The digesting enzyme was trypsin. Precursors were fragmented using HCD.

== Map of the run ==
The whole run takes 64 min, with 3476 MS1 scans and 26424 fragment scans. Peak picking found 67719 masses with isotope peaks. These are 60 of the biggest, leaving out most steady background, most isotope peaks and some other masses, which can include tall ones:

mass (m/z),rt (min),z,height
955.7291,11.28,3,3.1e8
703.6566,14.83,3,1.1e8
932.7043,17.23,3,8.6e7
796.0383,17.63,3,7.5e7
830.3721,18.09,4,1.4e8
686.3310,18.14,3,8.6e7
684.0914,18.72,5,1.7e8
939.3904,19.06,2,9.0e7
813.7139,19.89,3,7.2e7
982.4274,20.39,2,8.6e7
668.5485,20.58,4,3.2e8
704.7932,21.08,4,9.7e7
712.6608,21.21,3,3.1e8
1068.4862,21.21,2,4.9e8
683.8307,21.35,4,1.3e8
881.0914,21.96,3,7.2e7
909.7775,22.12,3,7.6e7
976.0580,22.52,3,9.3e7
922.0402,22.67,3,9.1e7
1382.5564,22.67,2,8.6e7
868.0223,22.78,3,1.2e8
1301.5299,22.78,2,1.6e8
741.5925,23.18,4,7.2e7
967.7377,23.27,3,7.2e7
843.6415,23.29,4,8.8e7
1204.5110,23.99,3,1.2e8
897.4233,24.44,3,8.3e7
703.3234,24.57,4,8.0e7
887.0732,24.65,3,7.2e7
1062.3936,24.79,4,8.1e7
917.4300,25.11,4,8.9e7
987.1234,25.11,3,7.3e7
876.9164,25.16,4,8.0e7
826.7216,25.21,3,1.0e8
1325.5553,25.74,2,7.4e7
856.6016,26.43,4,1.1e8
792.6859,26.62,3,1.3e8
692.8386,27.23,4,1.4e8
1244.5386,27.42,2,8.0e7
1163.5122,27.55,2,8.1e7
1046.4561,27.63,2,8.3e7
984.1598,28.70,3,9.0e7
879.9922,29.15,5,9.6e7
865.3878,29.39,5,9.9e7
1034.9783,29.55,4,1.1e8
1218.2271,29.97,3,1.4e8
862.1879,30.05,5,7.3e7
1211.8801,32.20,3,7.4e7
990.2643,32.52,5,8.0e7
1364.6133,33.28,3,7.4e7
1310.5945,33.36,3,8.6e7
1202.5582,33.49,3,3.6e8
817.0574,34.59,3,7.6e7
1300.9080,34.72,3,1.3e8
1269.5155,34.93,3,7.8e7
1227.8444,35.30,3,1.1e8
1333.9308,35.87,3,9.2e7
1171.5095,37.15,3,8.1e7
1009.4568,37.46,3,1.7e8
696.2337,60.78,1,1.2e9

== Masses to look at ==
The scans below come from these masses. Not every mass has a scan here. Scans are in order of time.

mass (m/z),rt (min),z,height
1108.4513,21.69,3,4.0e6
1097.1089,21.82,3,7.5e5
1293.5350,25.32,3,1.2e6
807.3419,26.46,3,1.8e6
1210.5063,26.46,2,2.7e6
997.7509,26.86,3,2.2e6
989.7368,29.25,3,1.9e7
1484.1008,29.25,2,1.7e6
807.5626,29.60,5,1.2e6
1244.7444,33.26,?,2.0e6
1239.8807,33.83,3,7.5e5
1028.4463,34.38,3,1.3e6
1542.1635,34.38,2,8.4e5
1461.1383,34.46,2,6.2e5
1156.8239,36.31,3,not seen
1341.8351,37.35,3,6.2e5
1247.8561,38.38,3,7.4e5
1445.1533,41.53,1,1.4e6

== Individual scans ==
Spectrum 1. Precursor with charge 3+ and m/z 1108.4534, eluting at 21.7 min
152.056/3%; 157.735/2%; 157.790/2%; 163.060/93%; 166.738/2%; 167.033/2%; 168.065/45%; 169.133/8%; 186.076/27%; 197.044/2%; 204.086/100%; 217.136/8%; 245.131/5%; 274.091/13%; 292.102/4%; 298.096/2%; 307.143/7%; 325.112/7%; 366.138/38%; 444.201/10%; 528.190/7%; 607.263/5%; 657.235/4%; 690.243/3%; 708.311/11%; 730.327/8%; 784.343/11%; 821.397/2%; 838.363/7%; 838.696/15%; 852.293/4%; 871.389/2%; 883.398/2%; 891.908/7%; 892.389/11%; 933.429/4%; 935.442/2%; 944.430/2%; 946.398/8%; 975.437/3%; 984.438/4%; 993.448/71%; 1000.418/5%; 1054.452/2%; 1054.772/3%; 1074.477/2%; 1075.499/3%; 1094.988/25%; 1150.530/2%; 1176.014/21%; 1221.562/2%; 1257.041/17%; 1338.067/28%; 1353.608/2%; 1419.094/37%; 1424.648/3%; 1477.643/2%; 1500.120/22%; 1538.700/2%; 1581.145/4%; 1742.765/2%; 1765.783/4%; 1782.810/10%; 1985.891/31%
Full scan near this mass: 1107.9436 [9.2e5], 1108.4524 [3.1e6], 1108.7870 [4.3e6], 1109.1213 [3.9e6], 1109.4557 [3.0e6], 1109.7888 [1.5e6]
Top candidate: LMSTEASQNITYHC(cam)K plus an N-glycan near 1541 Da; its composition is open - 90%
Fragment annotation: oxonium HexNAc-2H2O (168.065), oxonium HexNAc-H2O (186.076), oxonium HexNAc (204.086), a2 (217.136), b2 (245.131), HC(cam) internal (298.096), y2 (307.143), oxonium HexHexNAc (366.138), y3 (444.201), oxonium Hex2HexNAc (528.190), y4 (607.263), y5 (708.311), b13-NH3^2+ (730.327), Y3^3+ (784.343), y6 (821.397), Y4^3+ (838.363), Y4^3+ iso1 (838.696), Y0^2+ (891.908), Y5^3+ (892.389), y7 (935.442), Y1^2+ (993.448), b10 (1075.499), Y2^2+ (1094.988), y9 (1150.530), Y3^2+ (1176.014), y10 (1221.562), Y4^2+ (1257.041), Y5^2+ (1338.067), y13 (1538.700), Y0 (1782.810), Y1 (1985.891)

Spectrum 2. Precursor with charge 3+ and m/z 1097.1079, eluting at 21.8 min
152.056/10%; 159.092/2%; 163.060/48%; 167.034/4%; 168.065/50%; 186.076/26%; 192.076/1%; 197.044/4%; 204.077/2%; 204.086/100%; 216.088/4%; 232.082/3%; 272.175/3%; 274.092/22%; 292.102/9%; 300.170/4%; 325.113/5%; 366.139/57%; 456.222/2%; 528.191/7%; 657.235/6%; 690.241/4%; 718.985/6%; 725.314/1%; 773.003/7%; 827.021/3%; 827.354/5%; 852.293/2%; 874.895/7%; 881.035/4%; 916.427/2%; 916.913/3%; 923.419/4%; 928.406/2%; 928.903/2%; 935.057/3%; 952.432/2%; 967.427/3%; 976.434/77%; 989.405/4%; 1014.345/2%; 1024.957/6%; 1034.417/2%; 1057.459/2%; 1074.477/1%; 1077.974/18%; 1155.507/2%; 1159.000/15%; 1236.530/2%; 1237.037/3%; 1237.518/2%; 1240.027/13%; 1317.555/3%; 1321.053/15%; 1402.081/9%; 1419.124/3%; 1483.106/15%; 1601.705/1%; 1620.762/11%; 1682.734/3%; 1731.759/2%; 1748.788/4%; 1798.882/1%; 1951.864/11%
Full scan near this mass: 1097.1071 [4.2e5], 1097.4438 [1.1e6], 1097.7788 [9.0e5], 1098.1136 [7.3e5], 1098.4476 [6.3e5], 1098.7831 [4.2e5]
Top candidate: no reliable match

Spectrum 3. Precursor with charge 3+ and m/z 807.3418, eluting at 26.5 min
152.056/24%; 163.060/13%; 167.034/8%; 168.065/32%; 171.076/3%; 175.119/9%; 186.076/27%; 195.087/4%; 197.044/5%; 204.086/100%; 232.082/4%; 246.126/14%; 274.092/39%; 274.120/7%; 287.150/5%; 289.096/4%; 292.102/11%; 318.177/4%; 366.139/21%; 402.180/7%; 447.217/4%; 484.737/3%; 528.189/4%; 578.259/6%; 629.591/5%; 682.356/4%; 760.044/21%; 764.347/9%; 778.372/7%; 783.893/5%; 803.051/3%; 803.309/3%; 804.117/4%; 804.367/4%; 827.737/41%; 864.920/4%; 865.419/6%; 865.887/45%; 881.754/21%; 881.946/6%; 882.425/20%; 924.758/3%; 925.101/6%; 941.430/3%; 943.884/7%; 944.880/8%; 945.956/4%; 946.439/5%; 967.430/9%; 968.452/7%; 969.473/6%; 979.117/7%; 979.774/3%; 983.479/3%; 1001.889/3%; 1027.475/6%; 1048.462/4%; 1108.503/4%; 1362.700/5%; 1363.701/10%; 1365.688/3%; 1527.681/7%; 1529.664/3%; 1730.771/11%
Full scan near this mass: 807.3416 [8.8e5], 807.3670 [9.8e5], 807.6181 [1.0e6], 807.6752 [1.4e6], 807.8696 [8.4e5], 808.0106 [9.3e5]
Top candidate: C(cam)IQANYSLMENGK with an N-glycan of about 892 Da, composition not settled - 90%
Fragment annotation: oxonium HexNAc-2H2O (168.065), oxonium HexNAc-H2O (186.076), oxonium HexNAc (204.086), a2 (246.126), b2 (274.120), y3 (318.177), oxonium HexHexNAc (366.139), b3 (402.180), y4 (447.217), oxonium Hex2HexNAc (528.189), y5 (578.259), Y0^2+ (764.347), y7 (778.372), Y1^2+ (865.887), y8 (941.430), Y2^2+ (967.430), Y3^2+ (1048.462), y10-H2O (1108.503), Y0 (1527.681), Y1 (1730.771)

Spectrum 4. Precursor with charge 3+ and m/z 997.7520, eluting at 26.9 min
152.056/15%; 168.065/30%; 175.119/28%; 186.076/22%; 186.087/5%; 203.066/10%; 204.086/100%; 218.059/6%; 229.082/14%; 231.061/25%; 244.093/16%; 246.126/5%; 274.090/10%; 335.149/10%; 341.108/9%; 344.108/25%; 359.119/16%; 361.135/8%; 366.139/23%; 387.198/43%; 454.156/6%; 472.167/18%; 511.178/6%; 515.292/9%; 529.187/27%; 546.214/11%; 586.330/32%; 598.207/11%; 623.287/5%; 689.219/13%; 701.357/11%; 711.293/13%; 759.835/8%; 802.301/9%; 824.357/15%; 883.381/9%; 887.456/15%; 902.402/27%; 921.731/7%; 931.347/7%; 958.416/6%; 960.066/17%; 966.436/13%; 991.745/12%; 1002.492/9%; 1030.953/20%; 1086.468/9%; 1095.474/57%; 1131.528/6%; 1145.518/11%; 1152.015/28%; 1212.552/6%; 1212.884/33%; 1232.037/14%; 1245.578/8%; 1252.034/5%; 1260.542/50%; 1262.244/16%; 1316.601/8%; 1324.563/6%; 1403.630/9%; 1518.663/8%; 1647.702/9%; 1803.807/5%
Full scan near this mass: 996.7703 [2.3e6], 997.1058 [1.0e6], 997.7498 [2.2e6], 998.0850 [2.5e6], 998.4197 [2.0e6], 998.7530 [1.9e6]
Top candidate: (ac)-ADDQGC(cam)IEEQGVEDSANEDSVDAKPDR - 99%
Fragment annotation: y1 (175.119), QG internal (186.087), DS internal (203.066), GC(cam) internal (218.059), b2 (229.082), DD internal (231.061), DQ internal (244.093), b3 (344.108), DDQ internal (359.119), y3 (387.198), b4-H2O (454.156), b4 (472.167), b5-H2O (511.178), y4 (515.292), b5 (529.187), y5 (586.330), y11^2+ (623.287), b6 (689.219), y6 (701.357), y14^2+ (759.835), b7 (802.301), y15^2+ (824.357), y24^3+ (883.381), y8 (887.456), y17^2+ (902.402), y25^3+ (921.731), b8 (931.347), y26^3+ (960.066), y18^2+ (966.436), prec-H2O^3+ (991.745), y9 (1002.492), y19^2+ (1030.953), y20-H2O^2+ (1086.468), y20^2+ (1095.474), y10 (1131.528), y21^2+ (1152.015), y22^2+ (1232.037), y11 (1245.578), y23-NH3^2+ (1252.034), y23^2+ (1260.542), y12 (1316.601), y24^2+ (1324.563), y13 (1403.630), y14 (1518.663), y15 (1647.702), y17 (1803.807)

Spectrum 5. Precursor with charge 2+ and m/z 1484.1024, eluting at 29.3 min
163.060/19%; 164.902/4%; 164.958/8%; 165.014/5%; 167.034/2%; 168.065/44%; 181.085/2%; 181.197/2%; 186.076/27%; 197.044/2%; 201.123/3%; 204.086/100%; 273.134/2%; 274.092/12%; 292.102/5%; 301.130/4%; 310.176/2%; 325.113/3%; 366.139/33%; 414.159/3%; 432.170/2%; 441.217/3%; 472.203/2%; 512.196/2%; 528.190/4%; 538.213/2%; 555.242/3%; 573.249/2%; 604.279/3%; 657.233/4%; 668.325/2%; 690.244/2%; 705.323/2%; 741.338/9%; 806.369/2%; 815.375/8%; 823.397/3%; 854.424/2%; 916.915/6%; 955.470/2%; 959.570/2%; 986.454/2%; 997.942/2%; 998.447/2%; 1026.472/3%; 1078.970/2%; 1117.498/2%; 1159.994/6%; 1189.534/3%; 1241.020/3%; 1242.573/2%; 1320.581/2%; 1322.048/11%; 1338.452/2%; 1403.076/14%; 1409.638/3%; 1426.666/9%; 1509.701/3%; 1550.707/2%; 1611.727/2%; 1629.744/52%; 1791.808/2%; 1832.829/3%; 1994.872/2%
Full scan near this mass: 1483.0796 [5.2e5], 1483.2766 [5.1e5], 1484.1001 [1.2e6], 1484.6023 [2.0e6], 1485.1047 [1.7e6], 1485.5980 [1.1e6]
Top candidate: DLNETIHYMYK plus an N-glycan near 1541 Da; its composition is open - 90%
Fragment annotation: oxonium HexNAc-2H2O (168.065), oxonium HexNAc-H2O (186.076), a2 (201.123), oxonium HexNAc (204.086), HY-CO internal (273.134), HY internal (301.130), y2 (310.176), oxonium HexHexNAc (366.139), HYM internal (432.170), y3 (441.217), b4 (472.203), oxonium Hex2HexNAc (528.190), b5-H2O (555.242), b5 (573.249), y4 (604.279), b6-H2O (668.325), y5 (741.338), b7-NH3 (806.369), Y1^2+ (815.375), b7 (823.397), y6 (854.424), Y2^2+ (916.915), y7 (955.470), b8 (986.454), Y3^2+ (997.942), Y3^2+ iso1 (998.447), Y4^2+ (1078.970), b9 (1117.498), Y5^2+ (1159.994), Y0 (1426.666), Y1 (1629.744), Y2 (1832.829), Y3 (1994.872)

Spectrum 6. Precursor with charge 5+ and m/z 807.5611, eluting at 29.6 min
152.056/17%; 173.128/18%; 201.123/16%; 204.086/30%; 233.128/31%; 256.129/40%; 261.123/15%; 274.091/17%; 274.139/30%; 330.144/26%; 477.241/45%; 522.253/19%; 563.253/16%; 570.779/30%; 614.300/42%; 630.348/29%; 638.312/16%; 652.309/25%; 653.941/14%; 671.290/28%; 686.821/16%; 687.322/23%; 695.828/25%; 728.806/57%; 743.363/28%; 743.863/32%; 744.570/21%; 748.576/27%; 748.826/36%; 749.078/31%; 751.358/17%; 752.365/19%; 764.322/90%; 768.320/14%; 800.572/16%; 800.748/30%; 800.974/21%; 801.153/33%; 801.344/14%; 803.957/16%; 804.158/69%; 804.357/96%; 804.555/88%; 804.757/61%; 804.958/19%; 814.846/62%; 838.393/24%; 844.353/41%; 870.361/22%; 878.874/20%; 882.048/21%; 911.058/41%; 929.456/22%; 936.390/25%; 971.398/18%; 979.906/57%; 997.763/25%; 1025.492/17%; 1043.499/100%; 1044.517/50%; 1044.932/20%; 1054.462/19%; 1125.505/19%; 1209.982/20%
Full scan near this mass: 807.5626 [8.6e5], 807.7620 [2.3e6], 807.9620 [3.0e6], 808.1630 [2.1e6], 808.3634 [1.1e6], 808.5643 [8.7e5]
Top candidate: SSVLKDPDSNPYSLLDNTESDQTADTDASESHHSTNR - 99%
Fragment annotation: SL-CO internal (173.128), SL internal (201.123), PY-CO internal (233.128), b3-H2O (256.129), PY internal (261.123), b3 (274.139), y4 (477.241), b10^2+ (522.253), y10^2+ (563.253), b11^2+ (570.779), y5 (614.300), b6 (630.348), b12^2+ (652.309), y12^2+ (671.290), b13-H2O^2+ (686.821), b13-H2O^2+ iso1 (687.322), b13^2+ (695.828), y13^2+ (728.806), b14-H2O^2+ (743.363), b14-H2O^2+ iso1 (743.863), y6 (751.358), b14^2+ (752.365), y14^2+ (764.322), y21^3+ (768.320), prec-H2O^5+ (803.957), prec-NH3^5+ (804.158), prec-NH3^5+ iso1 (804.357), prec-NH3^5+ iso2 (804.555), prec-NH3^5+ iso3 (804.757), y15^2+ (814.846), y7 (838.393), y23^3+ (844.353), y16-NH3^2+ (870.361), y16^2+ (878.874), y24^3+ (882.048), y25^3+ (911.058), b9 (929.456), y17^2+ (936.390), y18-NH3^2+ (971.398), y18^2+ (979.906), y27^3+ (997.763), b10-H2O (1025.492), b10 (1043.499), y9 (1054.462), y10 (1125.505)

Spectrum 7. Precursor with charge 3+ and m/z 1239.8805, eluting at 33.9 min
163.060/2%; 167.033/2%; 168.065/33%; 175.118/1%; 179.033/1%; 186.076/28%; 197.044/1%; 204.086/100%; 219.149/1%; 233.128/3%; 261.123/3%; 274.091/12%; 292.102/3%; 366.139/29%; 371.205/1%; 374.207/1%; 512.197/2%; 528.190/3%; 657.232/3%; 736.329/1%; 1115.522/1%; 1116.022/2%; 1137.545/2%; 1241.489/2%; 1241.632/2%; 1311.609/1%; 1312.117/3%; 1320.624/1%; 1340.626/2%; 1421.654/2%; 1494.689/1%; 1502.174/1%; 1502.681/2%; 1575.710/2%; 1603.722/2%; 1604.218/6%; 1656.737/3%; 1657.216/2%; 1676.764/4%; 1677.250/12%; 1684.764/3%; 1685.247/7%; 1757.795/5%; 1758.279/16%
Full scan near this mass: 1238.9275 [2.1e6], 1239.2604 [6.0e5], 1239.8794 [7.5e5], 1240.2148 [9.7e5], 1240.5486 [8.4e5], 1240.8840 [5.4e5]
Top candidate: unknown

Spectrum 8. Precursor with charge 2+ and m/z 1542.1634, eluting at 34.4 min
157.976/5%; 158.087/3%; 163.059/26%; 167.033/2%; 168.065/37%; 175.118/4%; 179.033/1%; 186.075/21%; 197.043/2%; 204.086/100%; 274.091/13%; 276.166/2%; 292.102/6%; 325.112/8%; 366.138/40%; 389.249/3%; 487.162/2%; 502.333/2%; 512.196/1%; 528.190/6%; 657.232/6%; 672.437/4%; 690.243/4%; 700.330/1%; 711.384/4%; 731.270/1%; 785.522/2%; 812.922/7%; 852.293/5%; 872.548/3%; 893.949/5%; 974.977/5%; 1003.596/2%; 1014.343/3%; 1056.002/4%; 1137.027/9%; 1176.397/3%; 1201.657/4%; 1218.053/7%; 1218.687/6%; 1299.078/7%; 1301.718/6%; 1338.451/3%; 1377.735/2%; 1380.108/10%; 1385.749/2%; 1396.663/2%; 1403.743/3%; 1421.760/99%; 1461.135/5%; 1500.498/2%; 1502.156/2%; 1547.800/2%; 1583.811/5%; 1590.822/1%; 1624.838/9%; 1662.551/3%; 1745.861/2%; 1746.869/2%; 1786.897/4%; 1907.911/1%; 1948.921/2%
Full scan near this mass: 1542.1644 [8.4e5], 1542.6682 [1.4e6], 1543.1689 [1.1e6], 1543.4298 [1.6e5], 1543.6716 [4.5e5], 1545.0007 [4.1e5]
Top candidate: TNMSLGLILTR, glycosylated (about 1865 Da of glycan, composition uncertain) - 90%
Fragment annotation: oxonium HexNAc-2H2O (168.065), y1 (175.118), oxonium HexNAc-H2O (186.075), oxonium HexNAc (204.086), y2 (276.166), oxonium HexHexNAc (366.138), y3 (389.249), y4 (502.333), oxonium Hex2HexNAc (528.190), y6 (672.437), b7-NH3 (700.330), Y1^2+ (711.384), y7 (785.522), Y2^2+ (812.922), y8 (872.548), Y3^2+ (893.949), Y4^2+ (974.977), y9 (1003.596), Y5^2+ (1056.002), Y0 (1218.687), Y1 (1421.760), Y2 (1624.838), Y3 (1786.897)

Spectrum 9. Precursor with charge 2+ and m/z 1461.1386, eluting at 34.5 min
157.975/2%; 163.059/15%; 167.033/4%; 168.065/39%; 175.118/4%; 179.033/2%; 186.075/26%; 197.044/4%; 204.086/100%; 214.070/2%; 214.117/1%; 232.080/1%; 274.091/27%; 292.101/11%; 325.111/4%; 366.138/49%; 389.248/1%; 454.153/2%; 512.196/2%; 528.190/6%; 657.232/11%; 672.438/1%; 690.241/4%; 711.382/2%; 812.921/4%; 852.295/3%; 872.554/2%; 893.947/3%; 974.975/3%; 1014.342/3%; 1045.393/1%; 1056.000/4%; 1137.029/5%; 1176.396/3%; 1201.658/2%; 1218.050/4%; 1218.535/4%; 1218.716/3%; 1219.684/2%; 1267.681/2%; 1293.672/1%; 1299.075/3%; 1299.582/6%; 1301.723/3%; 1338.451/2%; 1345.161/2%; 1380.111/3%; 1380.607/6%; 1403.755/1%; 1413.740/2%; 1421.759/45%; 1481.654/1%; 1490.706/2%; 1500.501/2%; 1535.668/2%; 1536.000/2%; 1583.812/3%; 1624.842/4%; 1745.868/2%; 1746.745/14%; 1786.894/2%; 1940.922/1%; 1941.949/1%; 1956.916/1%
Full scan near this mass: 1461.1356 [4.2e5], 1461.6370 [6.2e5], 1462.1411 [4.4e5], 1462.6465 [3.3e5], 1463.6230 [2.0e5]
Top candidate: TNMSLGLILTR plus an N-glycan near 1703 Da; its composition is open - 90%
Fragment annotation: oxonium HexNAc-2H2O (168.065), y1 (175.118), oxonium HexNAc-H2O (186.075), oxonium HexNAc (204.086), oxonium HexHexNAc (366.138), y3 (389.248), oxonium Hex2HexNAc (528.190), y6 (672.438), Y1^2+ (711.382), Y2^2+ (812.921), y8 (872.554), Y3^2+ (893.947), Y4^2+ (974.975), Y5^2+ (1056.000), Y1 (1421.759), Y2 (1624.842), Y3 (1786.894)

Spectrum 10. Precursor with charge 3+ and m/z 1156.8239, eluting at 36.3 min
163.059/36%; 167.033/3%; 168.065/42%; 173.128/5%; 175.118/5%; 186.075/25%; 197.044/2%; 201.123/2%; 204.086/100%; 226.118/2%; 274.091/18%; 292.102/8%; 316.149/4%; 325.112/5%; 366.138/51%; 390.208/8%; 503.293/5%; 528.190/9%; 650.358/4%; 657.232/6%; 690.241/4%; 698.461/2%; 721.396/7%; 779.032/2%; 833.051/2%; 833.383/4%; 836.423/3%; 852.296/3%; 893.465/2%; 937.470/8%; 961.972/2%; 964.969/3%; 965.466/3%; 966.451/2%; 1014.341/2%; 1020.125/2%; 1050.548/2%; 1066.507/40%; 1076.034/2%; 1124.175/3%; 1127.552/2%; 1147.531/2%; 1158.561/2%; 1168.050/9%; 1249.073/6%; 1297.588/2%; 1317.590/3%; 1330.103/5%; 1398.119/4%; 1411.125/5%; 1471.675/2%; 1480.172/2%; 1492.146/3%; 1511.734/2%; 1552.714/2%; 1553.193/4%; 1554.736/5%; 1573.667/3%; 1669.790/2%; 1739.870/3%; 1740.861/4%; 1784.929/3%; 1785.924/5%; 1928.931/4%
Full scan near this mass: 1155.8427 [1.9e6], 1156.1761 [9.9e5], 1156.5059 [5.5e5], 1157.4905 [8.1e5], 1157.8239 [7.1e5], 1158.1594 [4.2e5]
Top candidate: no confident match

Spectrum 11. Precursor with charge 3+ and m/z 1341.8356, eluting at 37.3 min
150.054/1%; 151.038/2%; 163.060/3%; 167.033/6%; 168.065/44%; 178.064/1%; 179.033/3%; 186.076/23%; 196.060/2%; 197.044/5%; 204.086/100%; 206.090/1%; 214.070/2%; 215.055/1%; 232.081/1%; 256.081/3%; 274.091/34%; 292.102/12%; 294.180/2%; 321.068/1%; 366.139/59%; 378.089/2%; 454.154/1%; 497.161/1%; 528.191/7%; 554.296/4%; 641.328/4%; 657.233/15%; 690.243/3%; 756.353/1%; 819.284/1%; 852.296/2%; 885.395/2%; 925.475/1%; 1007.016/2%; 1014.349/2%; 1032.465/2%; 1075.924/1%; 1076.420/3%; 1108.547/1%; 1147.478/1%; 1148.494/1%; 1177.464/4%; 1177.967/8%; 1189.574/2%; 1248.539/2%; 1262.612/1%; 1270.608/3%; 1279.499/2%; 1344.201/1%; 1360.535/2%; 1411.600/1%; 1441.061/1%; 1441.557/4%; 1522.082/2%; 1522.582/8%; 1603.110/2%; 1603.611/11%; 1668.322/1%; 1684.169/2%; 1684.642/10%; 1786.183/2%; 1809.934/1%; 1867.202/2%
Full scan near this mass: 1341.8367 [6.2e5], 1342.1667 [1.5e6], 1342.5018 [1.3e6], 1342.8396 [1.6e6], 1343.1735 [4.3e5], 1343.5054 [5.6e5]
Top candidate: C(cam)C(cam)GFTN(HexNAc3Hex6NeuAc1)YTDFEDSPYFK - 90%
Fragment annotation: oxonium HexNAc-2H2O (168.065), oxonium HexNAc-H2O (186.076), oxonium HexNAc (204.086), oxonium NeuAc-H2O (274.091), oxonium NeuAc (292.102), y2 (294.180), b2 (321.068), oxonium HexHexNAc (366.139), b3 (378.089), oxonium Hex2HexNAc (528.191), y4 (554.296), y5 (641.328), oxonium HexHexNAcNeuAc (657.233), y6 (756.353), y7 (885.395), y8 (1032.465), Y0^2+ (1075.924), Y1^2+ (1177.464), Y1^2+ iso1 (1177.967), y10 (1248.539), y11 (1411.600), Y4^2+ (1441.061), Y4^2+ iso1 (1441.557), Y5^2+ (1522.082)

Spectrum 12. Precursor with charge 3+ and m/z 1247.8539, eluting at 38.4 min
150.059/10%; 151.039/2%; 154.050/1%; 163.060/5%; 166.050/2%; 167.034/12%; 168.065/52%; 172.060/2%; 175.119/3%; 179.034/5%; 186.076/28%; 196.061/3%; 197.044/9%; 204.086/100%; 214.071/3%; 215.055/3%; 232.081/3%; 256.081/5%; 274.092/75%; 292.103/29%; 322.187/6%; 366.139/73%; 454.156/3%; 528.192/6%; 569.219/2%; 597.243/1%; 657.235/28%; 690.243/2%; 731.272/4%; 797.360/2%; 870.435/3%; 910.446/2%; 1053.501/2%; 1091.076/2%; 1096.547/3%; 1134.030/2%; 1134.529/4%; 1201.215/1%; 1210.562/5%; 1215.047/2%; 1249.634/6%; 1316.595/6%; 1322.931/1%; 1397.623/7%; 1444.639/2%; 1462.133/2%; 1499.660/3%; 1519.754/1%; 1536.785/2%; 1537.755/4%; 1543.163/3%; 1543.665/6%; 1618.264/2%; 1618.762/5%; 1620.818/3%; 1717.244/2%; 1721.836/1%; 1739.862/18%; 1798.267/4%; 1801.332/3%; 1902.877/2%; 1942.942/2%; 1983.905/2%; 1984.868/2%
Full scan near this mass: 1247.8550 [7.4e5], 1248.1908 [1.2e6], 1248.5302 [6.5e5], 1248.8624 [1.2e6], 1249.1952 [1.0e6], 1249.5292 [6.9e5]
Top candidate: VQN(HexNAc4Hex5NeuAc2)VSVLSIC(cam)DFR - 90%
Fragment annotation: oxonium HexNAc-2H2O (168.065), y1 (175.119), oxonium HexNAc-H2O (186.076), oxonium HexNAc (204.086), oxonium NeuAc-H2O (274.092), oxonium NeuAc (292.103), y2 (322.187), oxonium HexHexNAc (366.139), oxonium Hex2HexNAc (528.192), y4 (597.243), oxonium HexHexNAcNeuAc (657.235), y6 (797.360), Y1^2+ (870.435), y7 (910.446), y9 (1096.547), Y4^2+ (1134.030), Y4^2+ iso1 (1134.529), Y5^2+ (1215.047), Y0 (1536.785), Y1 (1739.862), Y2 (1942.942)

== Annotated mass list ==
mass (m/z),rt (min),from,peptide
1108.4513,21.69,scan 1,"LMSTEASQNITYHC(cam)K with an N-glycan of about 1541 Da, composition not settled"
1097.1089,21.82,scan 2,unknown
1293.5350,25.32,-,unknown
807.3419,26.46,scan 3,C(cam)IQANYSLMENGK plus an N-glycan near 892 Da; its composition is open
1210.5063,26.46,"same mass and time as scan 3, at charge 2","C(cam)IQANYSLMENGK with an N-glycan of about 892 Da, composition not settled"
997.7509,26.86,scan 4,(ac)-ADDQGC(cam)IEEQGVEDSANEDSVDAKPDR
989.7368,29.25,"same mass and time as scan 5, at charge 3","DLNETIHYMYK with an N-glycan of about 1541 Da, composition not settled"
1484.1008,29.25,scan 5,"DLNETIHYMYK, glycosylated (about 1541 Da of glycan, composition uncertain)"
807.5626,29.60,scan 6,SSVLKDPDSNPYSLLDNTESDQTADTDASESHHSTNR
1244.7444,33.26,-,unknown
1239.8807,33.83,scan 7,unknown
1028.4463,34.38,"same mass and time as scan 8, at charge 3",TNMSLGLILTR plus an N-glycan near 1865 Da; its composition is open
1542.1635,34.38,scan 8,"TNMSLGLILTR, glycosylated (about 1865 Da of glycan, composition uncertain)"
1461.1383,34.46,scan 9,TNMSLGLILTR carrying about 1703 Da of N-glycan of unsettled composition
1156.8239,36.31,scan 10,unknown
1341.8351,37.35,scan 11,C(cam)C(cam)GFTN(HexNAc3Hex6NeuAc1)YTDFEDSPYFK
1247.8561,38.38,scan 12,VQN(HexNAc4Hex5NeuAc2)VSVLSIC(cam)DFR
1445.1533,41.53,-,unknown